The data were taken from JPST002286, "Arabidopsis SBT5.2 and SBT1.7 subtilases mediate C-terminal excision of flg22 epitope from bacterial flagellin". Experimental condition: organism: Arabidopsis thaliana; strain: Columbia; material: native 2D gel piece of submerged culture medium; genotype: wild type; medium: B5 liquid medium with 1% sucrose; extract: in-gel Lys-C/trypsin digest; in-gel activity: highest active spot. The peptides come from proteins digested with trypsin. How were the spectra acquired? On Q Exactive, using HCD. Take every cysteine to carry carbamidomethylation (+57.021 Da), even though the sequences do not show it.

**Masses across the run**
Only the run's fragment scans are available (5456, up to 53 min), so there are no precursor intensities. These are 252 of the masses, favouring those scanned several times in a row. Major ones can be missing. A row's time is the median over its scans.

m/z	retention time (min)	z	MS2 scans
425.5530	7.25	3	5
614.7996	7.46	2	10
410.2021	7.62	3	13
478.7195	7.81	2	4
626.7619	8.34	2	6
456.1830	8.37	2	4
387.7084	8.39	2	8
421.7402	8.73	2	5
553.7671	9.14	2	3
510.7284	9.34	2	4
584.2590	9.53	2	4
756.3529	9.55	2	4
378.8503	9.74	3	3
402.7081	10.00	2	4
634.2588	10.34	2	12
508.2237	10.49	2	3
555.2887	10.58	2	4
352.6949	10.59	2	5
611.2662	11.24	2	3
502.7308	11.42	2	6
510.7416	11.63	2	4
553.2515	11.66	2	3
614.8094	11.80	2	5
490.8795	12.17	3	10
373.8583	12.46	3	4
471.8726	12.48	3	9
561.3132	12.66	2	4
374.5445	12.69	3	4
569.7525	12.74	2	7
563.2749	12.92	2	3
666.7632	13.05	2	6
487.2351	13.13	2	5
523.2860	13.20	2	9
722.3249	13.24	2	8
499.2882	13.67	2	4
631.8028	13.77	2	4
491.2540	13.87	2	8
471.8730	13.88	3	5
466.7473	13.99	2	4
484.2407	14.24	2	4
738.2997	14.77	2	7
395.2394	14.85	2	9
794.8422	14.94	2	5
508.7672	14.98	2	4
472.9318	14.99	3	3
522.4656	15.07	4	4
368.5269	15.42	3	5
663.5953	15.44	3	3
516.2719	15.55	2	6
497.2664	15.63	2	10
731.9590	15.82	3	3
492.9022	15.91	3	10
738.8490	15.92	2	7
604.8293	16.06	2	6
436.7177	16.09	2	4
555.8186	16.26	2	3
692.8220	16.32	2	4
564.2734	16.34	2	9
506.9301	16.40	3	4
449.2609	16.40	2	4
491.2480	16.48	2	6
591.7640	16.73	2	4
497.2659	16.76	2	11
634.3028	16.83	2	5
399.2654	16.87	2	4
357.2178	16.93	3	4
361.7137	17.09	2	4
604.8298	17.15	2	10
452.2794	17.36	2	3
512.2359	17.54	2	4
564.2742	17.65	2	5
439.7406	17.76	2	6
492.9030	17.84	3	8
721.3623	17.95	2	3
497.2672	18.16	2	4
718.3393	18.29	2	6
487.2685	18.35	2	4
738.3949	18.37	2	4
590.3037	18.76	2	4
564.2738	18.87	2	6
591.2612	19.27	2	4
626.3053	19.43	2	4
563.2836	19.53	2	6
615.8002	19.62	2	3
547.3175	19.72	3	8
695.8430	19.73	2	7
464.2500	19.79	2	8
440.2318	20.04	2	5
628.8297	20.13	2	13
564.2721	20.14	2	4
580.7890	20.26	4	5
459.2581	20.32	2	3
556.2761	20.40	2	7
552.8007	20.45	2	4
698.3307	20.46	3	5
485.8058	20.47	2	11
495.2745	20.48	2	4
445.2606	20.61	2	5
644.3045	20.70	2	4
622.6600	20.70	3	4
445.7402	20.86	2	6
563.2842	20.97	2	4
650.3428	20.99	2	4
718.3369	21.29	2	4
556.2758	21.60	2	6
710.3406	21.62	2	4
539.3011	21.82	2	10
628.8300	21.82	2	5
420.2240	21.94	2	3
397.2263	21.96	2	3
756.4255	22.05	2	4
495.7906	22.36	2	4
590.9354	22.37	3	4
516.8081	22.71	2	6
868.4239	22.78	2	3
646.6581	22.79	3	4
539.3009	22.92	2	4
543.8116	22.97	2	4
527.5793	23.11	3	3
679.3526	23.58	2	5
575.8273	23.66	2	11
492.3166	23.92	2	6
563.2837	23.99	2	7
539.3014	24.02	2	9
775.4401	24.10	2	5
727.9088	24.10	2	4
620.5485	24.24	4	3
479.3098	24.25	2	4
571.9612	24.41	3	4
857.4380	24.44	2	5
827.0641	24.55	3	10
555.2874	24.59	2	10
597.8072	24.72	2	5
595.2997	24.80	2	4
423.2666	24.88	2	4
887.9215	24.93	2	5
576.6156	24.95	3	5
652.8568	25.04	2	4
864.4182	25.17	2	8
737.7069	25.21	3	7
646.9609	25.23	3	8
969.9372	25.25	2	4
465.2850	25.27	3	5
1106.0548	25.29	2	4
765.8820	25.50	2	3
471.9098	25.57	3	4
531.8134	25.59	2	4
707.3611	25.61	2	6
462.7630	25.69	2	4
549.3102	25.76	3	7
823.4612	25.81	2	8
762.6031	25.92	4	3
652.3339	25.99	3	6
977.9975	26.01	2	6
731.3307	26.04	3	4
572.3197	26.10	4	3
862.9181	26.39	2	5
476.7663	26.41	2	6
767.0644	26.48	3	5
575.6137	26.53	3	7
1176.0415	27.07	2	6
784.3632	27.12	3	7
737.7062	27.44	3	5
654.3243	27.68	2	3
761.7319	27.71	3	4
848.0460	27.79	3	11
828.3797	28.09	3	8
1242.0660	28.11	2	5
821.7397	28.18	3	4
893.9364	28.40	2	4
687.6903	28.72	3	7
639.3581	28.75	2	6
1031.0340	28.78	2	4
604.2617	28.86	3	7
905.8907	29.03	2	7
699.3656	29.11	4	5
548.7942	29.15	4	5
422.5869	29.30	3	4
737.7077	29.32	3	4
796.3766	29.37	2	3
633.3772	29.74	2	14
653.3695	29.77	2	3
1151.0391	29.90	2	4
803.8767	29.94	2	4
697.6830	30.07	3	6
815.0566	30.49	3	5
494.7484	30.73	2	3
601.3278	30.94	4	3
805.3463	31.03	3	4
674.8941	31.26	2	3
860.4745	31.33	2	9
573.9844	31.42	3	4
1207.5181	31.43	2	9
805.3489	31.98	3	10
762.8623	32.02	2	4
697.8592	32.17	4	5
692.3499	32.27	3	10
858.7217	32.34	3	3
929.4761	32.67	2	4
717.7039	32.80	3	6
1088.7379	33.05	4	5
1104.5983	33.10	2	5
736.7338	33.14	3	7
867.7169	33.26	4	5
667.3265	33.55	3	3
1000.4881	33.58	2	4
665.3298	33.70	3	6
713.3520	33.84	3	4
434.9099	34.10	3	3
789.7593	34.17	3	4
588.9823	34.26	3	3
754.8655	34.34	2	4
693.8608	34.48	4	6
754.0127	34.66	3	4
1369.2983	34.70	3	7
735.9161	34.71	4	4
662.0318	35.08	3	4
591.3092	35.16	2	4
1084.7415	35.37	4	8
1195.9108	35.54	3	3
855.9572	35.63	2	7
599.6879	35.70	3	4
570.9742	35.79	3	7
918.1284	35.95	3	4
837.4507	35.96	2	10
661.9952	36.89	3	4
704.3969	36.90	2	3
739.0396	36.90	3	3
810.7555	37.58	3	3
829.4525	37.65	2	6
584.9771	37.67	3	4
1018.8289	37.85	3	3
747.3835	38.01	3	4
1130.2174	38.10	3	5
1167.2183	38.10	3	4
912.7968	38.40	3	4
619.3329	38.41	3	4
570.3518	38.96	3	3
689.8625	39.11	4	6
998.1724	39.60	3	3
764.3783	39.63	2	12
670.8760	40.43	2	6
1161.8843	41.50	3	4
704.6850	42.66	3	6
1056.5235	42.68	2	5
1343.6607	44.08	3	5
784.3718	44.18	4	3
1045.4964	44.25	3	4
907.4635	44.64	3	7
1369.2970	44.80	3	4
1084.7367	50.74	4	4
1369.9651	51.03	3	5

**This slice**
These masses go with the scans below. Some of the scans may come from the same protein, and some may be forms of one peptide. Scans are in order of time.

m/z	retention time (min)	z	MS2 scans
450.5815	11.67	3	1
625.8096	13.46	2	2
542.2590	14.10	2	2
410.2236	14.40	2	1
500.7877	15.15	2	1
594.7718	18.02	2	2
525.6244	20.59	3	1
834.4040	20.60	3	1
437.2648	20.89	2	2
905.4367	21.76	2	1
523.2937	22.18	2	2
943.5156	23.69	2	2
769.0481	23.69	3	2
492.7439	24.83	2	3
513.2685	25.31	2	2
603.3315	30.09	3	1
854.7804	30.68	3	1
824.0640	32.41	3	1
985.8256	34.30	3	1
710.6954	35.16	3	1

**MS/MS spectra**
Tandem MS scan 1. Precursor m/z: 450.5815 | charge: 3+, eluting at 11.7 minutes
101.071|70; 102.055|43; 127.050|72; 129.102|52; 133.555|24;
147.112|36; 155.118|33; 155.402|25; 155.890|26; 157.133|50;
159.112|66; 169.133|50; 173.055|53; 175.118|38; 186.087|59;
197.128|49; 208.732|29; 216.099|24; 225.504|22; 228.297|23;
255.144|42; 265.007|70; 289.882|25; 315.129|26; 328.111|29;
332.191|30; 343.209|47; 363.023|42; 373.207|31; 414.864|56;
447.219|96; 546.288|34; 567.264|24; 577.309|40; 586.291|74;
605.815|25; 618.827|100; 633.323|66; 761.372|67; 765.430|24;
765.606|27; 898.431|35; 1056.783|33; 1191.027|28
Proposed sequence: no confident match

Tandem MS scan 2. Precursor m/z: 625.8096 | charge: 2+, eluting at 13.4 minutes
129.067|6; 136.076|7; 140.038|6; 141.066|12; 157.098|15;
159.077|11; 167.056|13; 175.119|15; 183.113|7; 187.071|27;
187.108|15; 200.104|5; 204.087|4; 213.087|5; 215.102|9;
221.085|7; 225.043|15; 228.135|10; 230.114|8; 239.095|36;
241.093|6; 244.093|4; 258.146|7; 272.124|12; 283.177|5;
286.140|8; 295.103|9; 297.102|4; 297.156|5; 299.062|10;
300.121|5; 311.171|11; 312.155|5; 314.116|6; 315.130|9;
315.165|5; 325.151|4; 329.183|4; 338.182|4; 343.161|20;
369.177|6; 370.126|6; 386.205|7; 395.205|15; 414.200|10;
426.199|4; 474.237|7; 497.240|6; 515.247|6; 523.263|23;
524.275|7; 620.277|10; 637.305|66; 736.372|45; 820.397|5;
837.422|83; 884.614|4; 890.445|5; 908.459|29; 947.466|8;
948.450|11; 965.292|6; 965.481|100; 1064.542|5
Proposed sequence: ADVGATVNQGYR - 0.99
Identified fragments: y1 175.119, y2 338.182, y3 395.205, y4 523.263, y5 637.305, y6 736.372, y7 837.422, y8 908.459, y9 965.481, y10 1064.542, b2 187.071, b3 286.140, b4 343.161, b5 414.200, b6 515.247, y5-NH3 620.277, y7-NH3 820.397, y8-H2O 890.445, y9-H2O 947.466, y9-NH3 948.450, y9-H2O^2 474.237, b4-H2O 325.151, b6-H2O 497.240, a2 159.077, a3 258.146, a4 315.165, a5 386.205, int(GA) 129.067, int(VG) 157.098, int(DV-CO) 187.108, int(DV) 215.102, int(VGA) 228.135, int(GAT) 230.114, int(DVG) 272.124, int(VGAT) 329.183, imm. Y 136.076

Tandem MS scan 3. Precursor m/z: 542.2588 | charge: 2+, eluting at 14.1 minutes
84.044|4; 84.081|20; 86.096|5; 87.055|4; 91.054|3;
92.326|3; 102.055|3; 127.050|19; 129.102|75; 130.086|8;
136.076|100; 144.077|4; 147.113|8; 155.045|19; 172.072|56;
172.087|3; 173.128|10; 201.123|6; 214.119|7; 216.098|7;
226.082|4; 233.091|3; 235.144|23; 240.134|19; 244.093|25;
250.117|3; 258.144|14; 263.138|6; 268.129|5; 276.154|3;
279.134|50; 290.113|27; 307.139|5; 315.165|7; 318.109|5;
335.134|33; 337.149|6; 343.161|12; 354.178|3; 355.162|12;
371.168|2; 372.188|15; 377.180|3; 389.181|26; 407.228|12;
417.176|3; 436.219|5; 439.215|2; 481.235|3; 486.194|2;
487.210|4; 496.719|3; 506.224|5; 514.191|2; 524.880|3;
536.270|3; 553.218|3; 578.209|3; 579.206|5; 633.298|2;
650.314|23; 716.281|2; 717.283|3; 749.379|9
Proposed sequence: GNYVNEKPY - 0.99
Identified fragments: y2 279.134, y3 407.228, y4 536.270, y5 650.314, y6 749.379, b2 172.072, b3 335.134, b2-NH3 155.045, b3-NH3 318.109, b4-NH3 417.176, a2 144.077, a3 307.139, int(VN) 214.119, int(NE-CO) 216.098, int(NE-H2O) 226.082, int(YV-CO) 235.144, int(EK-H2O) 240.134, int(NE) 244.093, int(EK) 258.144, int(YV) 263.138, int(VNE) 343.161, int(NEK-H2O) 354.178, int(NEK) 372.188, int(NYV) 377.180, int(YVNE) 506.224, imm. E-H2O 84.044, imm. K-NH3 84.081, imm. N 87.055, imm. E 102.055, imm. Y 136.076

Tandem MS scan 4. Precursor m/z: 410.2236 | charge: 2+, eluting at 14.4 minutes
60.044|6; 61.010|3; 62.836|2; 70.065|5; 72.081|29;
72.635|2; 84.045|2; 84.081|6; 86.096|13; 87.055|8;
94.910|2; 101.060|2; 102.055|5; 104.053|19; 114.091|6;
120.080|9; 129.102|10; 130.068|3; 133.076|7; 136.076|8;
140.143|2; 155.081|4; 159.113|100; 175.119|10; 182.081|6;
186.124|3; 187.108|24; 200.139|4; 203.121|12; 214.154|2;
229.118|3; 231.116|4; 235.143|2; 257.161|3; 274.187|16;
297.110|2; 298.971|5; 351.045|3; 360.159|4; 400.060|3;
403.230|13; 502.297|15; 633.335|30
Proposed sequence: SVMVEVR - 0.98
Identified fragments: y1 175.119, y2 274.187, y3 403.230, y4 502.297, y5 633.335, b2 187.108, y2-NH3 257.161, a1 60.044, a2 159.113, int(VM-CO) 203.121, int(VE) 229.118, int(VM) 231.116, int(MVE) 360.159, imm. V 72.081, imm. E-H2O 84.045, imm. E 102.055, imm. M 104.053

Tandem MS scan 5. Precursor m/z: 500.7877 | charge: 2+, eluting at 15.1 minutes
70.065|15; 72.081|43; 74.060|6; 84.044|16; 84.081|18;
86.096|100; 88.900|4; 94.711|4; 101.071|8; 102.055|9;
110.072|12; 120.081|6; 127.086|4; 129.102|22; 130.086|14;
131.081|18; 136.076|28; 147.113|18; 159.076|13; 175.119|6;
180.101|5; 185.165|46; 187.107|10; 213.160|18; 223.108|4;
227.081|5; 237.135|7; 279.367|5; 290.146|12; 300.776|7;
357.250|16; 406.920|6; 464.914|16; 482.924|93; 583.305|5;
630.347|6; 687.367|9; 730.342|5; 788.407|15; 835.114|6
Proposed sequence: no reliable match

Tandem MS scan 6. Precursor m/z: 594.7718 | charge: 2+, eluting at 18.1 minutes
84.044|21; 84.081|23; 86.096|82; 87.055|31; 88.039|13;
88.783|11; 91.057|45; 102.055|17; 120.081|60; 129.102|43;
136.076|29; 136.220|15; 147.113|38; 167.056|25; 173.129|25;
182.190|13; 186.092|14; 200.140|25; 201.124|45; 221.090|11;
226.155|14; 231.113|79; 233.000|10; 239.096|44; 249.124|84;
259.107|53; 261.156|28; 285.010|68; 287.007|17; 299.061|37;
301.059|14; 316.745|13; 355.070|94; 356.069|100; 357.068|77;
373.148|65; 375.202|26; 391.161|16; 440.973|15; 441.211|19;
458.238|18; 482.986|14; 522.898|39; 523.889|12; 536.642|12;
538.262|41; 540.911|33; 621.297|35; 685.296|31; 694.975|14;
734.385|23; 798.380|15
Proposed sequence: EFNIM(ox)YNNK - 0.99
Identified fragments: y1 147.113, y2 261.156, y3 375.202, y4 538.262, y5 685.296, y6 798.380, b3 391.161, y1-H2O 129.102, y5-CH4SO 621.297, y6-CH4SO 734.385, b2-H2O 259.107, b3-H2O 373.148, a1 102.055, a2 249.124, imm. E-H2O 84.044, imm. K-NH3 84.081, imm. L/I 86.096, imm. N 87.055, imm. F 120.081, imm. Y 136.076

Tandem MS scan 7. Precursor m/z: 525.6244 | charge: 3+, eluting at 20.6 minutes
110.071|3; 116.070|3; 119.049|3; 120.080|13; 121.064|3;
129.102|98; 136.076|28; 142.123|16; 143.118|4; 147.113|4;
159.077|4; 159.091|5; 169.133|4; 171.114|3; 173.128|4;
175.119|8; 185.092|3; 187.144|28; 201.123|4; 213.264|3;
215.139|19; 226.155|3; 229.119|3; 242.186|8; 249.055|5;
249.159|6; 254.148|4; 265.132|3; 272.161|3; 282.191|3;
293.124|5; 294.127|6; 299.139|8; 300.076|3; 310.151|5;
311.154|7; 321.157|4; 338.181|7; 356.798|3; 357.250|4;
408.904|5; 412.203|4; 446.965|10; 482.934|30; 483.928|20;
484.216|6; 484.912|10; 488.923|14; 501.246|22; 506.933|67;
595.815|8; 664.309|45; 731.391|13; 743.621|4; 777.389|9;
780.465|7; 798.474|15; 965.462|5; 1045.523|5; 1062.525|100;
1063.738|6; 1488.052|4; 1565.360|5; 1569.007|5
Proposed sequence: ITGLKPSTIYYYR - 0.99
Identified fragments: y1 175.119, y2 338.181, y3 501.246, y4 664.309, y5 777.389, y7 965.462, y8 1062.525, y9^2 595.815, y12^2 731.391, b2 215.139, b3 272.161, b8 798.474, y2-NH3 321.157, y3-NH3 484.216, b3-H2O 254.148, b8-H2O 780.465, a2 187.144, int(GL-CO) 143.118, int(TG) 159.077, int(GL) 171.114, int(PS) 185.092, int(KP) 226.155, int(LK) 242.186, imm. Y 136.076

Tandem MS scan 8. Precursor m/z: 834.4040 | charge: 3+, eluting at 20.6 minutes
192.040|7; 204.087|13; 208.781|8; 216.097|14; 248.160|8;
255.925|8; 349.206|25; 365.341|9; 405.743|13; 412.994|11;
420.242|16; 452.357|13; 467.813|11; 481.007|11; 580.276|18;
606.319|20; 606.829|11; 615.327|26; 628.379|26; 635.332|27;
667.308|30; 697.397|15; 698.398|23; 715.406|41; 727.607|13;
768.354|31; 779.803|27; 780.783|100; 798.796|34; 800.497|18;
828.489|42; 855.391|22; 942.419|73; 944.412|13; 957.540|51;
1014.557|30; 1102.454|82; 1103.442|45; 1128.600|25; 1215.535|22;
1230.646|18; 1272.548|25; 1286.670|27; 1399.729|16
Proposed sequence: RGSITLSIEGNTGLCSSTSCATTK - 0.99
Identified fragments: y2 248.160, y3 349.206, y4 420.242, y5 580.276, y6 667.308, y7 768.354, y8 855.391, y9 942.419, y10 1102.454, y11 1215.535, y12 1272.548, b6 628.379, b7 715.406, b8 828.489, b9 957.540, b10 1014.557, b11 1128.600, b12^2 615.327, b13 1286.670, b7-H2O 697.397, b8-H2O^2 405.743, b12-H2O^2 606.319, b13-NH3^2 635.332, a8 800.497, int(NT) 216.097

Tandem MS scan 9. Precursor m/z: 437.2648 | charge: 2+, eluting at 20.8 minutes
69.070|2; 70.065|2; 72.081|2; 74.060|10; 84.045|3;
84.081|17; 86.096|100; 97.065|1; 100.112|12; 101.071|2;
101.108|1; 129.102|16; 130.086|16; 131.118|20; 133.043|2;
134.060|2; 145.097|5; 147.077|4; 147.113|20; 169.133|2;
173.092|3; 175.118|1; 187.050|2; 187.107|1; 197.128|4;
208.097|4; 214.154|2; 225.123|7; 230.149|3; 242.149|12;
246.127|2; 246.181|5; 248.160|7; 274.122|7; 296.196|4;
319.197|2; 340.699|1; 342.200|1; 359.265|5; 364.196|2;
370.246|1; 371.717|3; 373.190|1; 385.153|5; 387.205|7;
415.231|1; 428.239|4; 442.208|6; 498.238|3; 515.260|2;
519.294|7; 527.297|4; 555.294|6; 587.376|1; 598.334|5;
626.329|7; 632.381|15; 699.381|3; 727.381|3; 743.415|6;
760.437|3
Proposed sequence: LQICLVK - 0.99
Identified fragments: y1 147.113, y2 246.181, y3 359.265, y4 519.294, y5 632.381, y6 760.437, b2 242.149, b4 515.260, y1-H2O 129.102, y1-NH3 130.086, y6-NH3 743.415, b2-NH3 225.123, b4-NH3 498.238, a2 214.154, int(IC-CO) 246.127, int(IC) 274.122, int(CLV) 373.190, int(ICL) 387.205, imm. V 72.081, imm. Q-NH3 84.045, imm. K-NH3 84.081, imm. L/I 86.096, imm. Q 101.071, imm. K 101.108, imm. C(cam) 133.043

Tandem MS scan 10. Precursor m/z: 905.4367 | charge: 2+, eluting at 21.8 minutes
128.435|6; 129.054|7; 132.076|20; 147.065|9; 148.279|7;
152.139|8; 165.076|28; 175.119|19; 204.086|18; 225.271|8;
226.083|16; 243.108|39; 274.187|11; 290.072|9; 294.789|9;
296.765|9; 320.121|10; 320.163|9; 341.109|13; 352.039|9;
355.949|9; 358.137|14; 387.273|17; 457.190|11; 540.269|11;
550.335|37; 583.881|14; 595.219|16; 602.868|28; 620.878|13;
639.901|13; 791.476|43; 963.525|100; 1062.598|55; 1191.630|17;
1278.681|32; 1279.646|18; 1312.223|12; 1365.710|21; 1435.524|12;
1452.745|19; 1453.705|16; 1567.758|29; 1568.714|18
Proposed sequence: NQDSSSEVGDQIYIVR - 0.99
Identified fragments: y1 175.119, y2 274.187, y3 387.273, y4 550.335, y6 791.476, y8 963.525, y9 1062.598, y10 1191.630, y11 1278.681, y12 1365.710, y13 1452.745, y14 1567.758, b2 243.108, b3 358.137, b2-NH3 226.083, b3-NH3 341.109

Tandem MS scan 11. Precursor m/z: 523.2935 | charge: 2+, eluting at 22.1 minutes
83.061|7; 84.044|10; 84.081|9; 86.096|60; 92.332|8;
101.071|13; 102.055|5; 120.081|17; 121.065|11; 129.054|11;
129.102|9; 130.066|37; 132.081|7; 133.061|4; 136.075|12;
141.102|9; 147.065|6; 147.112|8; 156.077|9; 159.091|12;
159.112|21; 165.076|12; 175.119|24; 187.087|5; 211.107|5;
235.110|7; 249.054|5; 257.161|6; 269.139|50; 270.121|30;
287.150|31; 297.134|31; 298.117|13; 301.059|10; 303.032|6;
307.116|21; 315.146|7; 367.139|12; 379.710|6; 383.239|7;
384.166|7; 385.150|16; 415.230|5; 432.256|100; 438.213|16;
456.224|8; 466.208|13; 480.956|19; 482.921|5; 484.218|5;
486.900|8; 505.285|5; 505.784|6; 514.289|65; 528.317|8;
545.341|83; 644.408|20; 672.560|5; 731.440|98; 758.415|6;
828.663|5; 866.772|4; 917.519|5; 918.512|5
Proposed sequence: QWSVIGTVR - 0.99
Identified fragments: y1 175.119, y4 432.256, y5 545.341, y6 644.408, y7 731.440, y8 917.519, b2 315.146, y2-NH3 257.161, y4-NH3 415.230, y5-NH3 528.317, b2-H2O 297.134, b2-NH3 298.117, b3-H2O 384.166, b3-NH3 385.150, b4-NH3 484.218, a1 101.071, a2 287.150, p-H2O^2 514.289, imm. Q-NH3 84.044, imm. L/I 86.096, imm. W 159.091

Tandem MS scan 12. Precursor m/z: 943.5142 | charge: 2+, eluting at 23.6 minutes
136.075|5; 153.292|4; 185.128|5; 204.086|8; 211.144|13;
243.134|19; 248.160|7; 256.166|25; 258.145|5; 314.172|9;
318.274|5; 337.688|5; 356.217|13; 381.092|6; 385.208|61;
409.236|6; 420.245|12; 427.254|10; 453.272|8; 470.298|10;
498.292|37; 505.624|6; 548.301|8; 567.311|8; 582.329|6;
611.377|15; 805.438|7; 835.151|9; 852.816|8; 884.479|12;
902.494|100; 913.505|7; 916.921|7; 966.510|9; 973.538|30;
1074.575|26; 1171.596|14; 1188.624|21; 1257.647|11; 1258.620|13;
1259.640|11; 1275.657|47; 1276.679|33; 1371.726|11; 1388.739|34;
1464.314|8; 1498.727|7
Proposed sequence: AAIEILSNTAPSGIQTATK - 0.99
Identified fragments: y2 248.160, y4 420.245, y5 548.301, y8 805.438, y9 902.494, y10 973.538, y11 1074.575, y12 1188.624, y13 1275.657, y14 1388.739, b3 256.166, b4 385.208, b5 498.292, b6 611.377, b9 913.505, y9-H2O 884.479, y12-NH3 1171.596, y13-H2O 1257.647, y13-NH3 1258.620, y14-NH3 1371.726, a5 470.298, int(AI) 185.128, int(IE) 243.134, int(SGI) 258.145, int(AIE) 314.172, int(IEI) 356.217, int(AIEI) 427.254

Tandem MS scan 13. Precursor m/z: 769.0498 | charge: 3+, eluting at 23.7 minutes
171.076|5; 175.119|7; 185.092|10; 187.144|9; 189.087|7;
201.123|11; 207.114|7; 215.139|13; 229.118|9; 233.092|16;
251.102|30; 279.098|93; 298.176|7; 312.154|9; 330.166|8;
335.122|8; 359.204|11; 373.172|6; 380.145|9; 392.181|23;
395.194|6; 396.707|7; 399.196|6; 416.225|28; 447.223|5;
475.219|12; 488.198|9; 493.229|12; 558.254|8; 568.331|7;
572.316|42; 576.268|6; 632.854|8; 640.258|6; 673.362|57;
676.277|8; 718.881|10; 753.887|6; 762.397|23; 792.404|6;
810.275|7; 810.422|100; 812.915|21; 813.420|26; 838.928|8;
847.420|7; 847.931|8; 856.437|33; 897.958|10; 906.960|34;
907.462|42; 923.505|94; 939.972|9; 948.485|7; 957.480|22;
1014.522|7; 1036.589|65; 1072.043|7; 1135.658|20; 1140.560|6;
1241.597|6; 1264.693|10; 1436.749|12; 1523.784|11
Proposed sequence: YDLTTSTSGDEVILHTGVGPSR - 0.99
Identified fragments: y1 175.119, y3 359.204, y4 416.225, y6 572.316, y7 673.362, y8 810.422, y9 923.505, y10 1036.589, y11 1135.658, y11^2 568.331, y12 1264.693, y12^2 632.854, y14 1436.749, y14^2 718.881, y15 1523.784, y15^2 762.397, y16^2 812.915, y17^2 856.437, y18^2 906.960, y19^2 957.480, b2 279.098, b3 392.181, b4 493.229, y4-NH3 399.196, y8-H2O 792.404, y8-H2O^2 396.707, y15-NH3^2 753.887, y17-H2O^2 847.420, y18-H2O^2 897.958, y19-H2O^2 948.485, b4-H2O 475.219, b5-H2O 576.268, a2 251.102, int(TS-H2O) 171.076, int(PS) 185.092, int(LT-CO) 187.144, int(TS) 189.087, int(DL-CO) 201.123, int(LT) 215.139, int(DL) 229.118, int(DLT-H2O) 312.154, int(DLT) 330.166, y16^2 iso1 813.420, y18^2 iso1 907.462

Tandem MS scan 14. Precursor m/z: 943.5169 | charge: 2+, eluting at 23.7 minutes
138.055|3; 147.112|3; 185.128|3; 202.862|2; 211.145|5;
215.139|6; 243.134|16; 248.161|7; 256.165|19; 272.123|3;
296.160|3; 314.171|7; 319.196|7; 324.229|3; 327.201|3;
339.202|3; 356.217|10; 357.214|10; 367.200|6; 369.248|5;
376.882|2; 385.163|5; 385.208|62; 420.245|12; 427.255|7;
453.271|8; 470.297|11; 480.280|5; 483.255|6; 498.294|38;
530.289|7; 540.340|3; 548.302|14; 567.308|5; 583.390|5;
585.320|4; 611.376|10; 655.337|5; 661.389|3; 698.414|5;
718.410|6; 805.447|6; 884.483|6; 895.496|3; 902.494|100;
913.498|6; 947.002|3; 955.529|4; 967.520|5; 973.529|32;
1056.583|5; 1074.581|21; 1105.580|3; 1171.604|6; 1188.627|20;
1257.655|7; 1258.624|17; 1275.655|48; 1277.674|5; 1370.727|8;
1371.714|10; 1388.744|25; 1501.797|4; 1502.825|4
The same precursor as scan 12 and at about the same time. Shared peaks include scan 12's y5, y8, y9, y10, y11, y12, y13 and y14.
Proposed sequence: AAIEILSNTAPSGIQTATK - 0.99
Identified fragments: y1 147.112, y2 248.161, y3 319.196, y4 420.245, y5 548.302, y6 661.389, y7 718.410, y8 805.447, y9 902.494, y10 973.529, y11 1074.581, y12 1188.627, y13 1275.655, y14 1388.744, b3 256.165, b4 385.208, b5 498.294, b6 611.376, b7 698.414, b9 913.498, y5-H2O 530.289, y9-H2O 884.483, y10-H2O 955.529, y12-NH3 1171.604, y13-H2O 1257.655, y13-NH3 1258.624, y14-H2O 1370.727, y14-NH3 1371.714, b4-H2O 367.200, b5-H2O 480.280, b9-H2O 895.496, b10-NH3 967.520, a4 357.214, a5 470.297, int(AI) 185.128, int(IE-CO) 215.139, int(IE) 243.134, int(AIE-H2O) 296.160, int(AIE) 314.171, int(IEI) 356.217, int(AIEI) 427.255, int(PSGIQ) 483.255

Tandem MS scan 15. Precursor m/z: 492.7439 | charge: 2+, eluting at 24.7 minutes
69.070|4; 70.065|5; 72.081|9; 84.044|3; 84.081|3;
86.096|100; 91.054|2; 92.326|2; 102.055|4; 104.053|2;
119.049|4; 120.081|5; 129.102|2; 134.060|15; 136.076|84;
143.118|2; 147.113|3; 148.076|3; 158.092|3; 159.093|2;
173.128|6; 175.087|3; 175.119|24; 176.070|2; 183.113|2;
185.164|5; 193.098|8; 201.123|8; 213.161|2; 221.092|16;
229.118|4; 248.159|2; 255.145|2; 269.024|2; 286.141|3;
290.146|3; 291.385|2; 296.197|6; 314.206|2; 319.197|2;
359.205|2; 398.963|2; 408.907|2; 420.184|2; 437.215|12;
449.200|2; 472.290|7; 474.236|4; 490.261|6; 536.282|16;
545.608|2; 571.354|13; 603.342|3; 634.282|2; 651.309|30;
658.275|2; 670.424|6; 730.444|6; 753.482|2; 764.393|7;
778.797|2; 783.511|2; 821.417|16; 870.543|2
Proposed sequence: YGIDVFDR - 0.99
Identified fragments: y1 175.119, y2 290.146, y3 437.215, y4 536.282, y5 651.309, y6 764.393, y7 821.417, b2 221.092, b4 449.200, y1-NH3 158.092, y3-NH3 420.184, y5-NH3 634.282, a2 193.098, int(ID) 229.118, int(GID) 286.141, imm. V 72.081, imm. L/I 86.096, imm. F 120.081, imm. Y 136.076
Probable co-eluting peptide: LSLVVISPR/2 at m/z 492.32, with b2 201.123, b3 314.206, y3 359.205, y4 472.290, y5 571.354, y6 670.424, y7 783.511, y8 870.543

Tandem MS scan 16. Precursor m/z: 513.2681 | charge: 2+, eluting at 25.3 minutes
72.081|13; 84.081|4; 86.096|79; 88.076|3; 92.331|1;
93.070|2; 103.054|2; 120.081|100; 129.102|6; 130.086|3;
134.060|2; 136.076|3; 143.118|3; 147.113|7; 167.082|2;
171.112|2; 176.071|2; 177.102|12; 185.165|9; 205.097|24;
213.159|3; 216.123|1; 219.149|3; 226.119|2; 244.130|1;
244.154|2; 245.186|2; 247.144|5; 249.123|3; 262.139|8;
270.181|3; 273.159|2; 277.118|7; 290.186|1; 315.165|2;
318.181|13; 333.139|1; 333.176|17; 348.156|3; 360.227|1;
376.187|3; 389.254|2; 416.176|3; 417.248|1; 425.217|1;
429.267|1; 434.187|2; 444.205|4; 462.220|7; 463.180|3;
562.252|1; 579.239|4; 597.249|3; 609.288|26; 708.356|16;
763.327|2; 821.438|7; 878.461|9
Proposed sequence: FGLVFEADK - 0.99
Identified fragments: y1 147.113, y2 262.139, y3 333.176, y4 462.220, y5 609.288, y6 708.356, y7 821.438, y8 878.461, b2 205.097, b3 318.181, b4 417.248, y1-H2O 129.102, y1-NH3 130.086, y2-H2O 244.130, y3-H2O 315.165, y4-H2O 444.205, a2 177.102, a3 290.186, a4 389.254, int(GL-CO) 143.118, int(GL) 171.112, int(LV-CO) 185.165, int(LV) 213.159, int(VF-CO) 219.149, int(VF) 247.144, int(FE-CO) 249.123, int(GLV) 270.181, int(FE) 277.118, int(FEA) 348.156, int(LVF) 360.227, int(VFE) 376.187, int(FEAD) 463.180, imm. V 72.081, imm. K-NH3 84.081, imm. L/I 86.096, imm. F 120.081

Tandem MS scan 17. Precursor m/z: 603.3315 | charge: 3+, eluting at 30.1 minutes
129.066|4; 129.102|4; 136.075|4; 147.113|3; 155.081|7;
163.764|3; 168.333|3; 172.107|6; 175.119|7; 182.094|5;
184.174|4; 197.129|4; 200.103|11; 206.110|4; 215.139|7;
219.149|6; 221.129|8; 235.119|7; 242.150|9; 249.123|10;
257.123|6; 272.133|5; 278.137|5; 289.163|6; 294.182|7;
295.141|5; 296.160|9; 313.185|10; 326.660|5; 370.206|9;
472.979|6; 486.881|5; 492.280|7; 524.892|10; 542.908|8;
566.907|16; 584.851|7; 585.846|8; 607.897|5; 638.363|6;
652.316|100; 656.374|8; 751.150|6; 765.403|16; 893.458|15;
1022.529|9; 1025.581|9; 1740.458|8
Proposed sequence: QALLTFLQQIPHENR - 0.99
Identified fragments: y1 175.119, y2 289.163, y4^2 278.137, y5 652.316, y5^2 326.660, y6 765.403, y7 893.458, b2 200.103, b3 313.185, y2-NH3 272.133, b2-H2O 182.094, b3-NH3 296.160, b6-H2O 656.374, b9-H2O 1025.581, a2 172.107, int(LT-H2O) 197.129, int(LT) 215.139, int(TF-CO) 221.129, int(PH) 235.119, int(LQ) 242.150, int(TF) 249.123, int(QQ) 257.123, int(LQQ) 370.206

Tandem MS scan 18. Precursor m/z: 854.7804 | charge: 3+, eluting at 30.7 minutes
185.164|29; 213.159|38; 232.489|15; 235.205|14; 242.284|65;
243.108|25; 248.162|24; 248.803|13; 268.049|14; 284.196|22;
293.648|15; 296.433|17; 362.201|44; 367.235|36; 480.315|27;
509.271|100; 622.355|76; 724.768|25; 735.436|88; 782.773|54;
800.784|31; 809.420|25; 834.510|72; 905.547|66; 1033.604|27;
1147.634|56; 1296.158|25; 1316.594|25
Proposed sequence: IVATLGGGTGCAEEVNQAVIIFNTK - 0.99
Identified fragments: y2 248.162, y3 362.201, y4 509.271, y5 622.355, y6 735.436, y7 834.510, y8 905.547, y9 1033.604, y10 1147.634, b2 213.159, b3 284.196, b14 1316.594, b4-H2O 367.235, b5-H2O 480.315, a2 185.164, int(NQ) 243.108

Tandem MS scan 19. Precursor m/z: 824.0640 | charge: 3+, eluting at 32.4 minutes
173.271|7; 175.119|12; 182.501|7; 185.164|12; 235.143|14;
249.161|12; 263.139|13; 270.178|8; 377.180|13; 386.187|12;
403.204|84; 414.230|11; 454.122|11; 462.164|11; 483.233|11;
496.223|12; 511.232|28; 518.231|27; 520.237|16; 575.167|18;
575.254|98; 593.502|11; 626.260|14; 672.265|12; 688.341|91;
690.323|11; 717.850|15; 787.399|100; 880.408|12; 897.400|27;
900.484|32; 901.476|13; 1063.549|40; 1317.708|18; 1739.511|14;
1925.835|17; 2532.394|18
Proposed sequence: VYNYELDPCGPVYIVIGDGGNR - 0.99
Identified fragments: y1 175.119, y4 403.204, y5 518.231, y6 575.254, y7 688.341, y8 787.399, y9 900.484, y10 1063.549, b2 263.139, b3 377.180, b7 897.400, a2 235.143, int(VIG) 270.178, int(PCGPV) 511.232, int(NYEL) 520.237

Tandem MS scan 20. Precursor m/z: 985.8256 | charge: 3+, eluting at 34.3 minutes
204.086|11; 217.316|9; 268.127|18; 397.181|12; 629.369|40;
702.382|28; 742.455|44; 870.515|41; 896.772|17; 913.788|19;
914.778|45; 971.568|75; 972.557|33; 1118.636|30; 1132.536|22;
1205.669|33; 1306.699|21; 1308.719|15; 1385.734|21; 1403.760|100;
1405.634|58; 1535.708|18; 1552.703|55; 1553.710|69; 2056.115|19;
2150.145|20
Proposed sequence: SLYLQHNEFSGEFPTSFTQLNNLIR - 0.90
Identified fragments: y5 629.369, y6 742.455, y7 870.515, y8 971.568, y9 1118.636, y10 1205.669, y11 1306.699, y12 1403.760, y12^2 702.382, b9 1132.536, b12 1405.634, b13 1552.703, y12-H2O 1385.734, b13 iso1 1553.710

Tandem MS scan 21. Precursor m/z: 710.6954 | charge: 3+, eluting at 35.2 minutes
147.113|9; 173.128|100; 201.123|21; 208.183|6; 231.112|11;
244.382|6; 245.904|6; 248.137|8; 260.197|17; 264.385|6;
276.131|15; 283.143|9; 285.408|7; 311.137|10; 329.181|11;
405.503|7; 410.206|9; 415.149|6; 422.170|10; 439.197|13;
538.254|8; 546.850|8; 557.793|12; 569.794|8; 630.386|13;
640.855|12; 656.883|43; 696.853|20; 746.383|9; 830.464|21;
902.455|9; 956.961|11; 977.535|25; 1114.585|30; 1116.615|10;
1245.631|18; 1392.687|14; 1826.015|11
Proposed sequence: TVQFYVFMHFAEIQELK - 0.99
Identified fragments: y1 147.113, y2 260.197, y5 630.386, y7 830.464, y8 977.535, y9 1114.585, y9^2 557.793, y10 1245.631, y11 1392.687, y11^2 696.853, y12^2 746.383, b2 201.123, b3 329.181, y15-NH3^2 956.961, a2 173.128, int(QF-CO) 248.137, int(QF) 276.131, int(FY-CO) 283.143, int(FY) 311.137, int(FYV) 410.206, int(QFY) 439.197

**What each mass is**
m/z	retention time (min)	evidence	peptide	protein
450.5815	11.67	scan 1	unknown	-
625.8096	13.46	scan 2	ADVGATVNQGYR	IOS1
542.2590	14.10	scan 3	GNYVNEKPY	At2g14610
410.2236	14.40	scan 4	SVMVEVR	XYL1
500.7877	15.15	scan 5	unknown	-
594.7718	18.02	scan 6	EFNIM(ox)YNNK	IOS1
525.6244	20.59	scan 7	ITGLKPSTIYYYR	PAP15
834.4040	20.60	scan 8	RGSITLSIEGNTGLCSSTSCATTK	IOS1
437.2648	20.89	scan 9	LQICLVK	IOS1 (or a close relative)
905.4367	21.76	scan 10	NQDSSSEVGDQIYIVR	PAP15
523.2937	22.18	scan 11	QWSVIGTVR	hypothetical protein (A0A7G2FEH7)
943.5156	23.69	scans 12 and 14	AAIEILSNTAPSGIQTATK	hypothetical protein (A0A7G2FEH7)
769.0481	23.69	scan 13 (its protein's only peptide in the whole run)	YDLTTSTSGDEVILHTGVGPSR	FLA10 (rests on one peptide)
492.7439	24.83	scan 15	YGIDVFDR	IOS1
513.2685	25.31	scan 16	FGLVFEADK	hypothetical protein (A0A7G2FEH7)
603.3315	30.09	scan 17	QALLTFLQQIPHENR	At2g26730
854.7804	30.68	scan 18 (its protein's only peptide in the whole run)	IVATLGGGTGCAEEVNQAVIIFNTK	At4g30140 (rests on one peptide)
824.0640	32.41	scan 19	VYNYELDPCGPVYIVIGDGGNR	PAP15
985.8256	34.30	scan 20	SLYLQHNEFSGEFPTSFTQLNNLIR	At2g26730
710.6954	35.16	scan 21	TVQFYVFMHFAEIQELK	IOS1

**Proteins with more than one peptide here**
- Scans 2, 6, 8, 9, 15 and 21: 6 peptides of LRR receptor-like serine/threonine-protein kinase IOS1 (IOS1, Q9C8I6, Arabidopsis thaliana). These scans cover residues 155-161, 195-214, 269-285, 291-299 and 482-505 of its 894 residues. 1 of the peptides could also come from a close relative.
- Scans 7, 10 and 19: 3 peptides of Purple acid phosphatase 15 (PAP15, Q9SFU3, Arabidopsis thaliana). These scans cover residues 147-159, 406-427 and 502-517 of its 532 residues.
- Scans 11, 12, 14 and 16: 3 peptides of hypothetical protein (AT9943_LOCUS19102, A0A7G2FEH7, Arabidopsis thaliana). These scans cover residues 228-236, 250-268 and 319-327 of its 424 residues.
- Scans 17 and 20: 2 peptides of Probable inactive receptor kinase At2g26730 (At2g26730, O48788, Arabidopsis thaliana). These scans cover residues 30-44 and 119-143 of its 658 residues.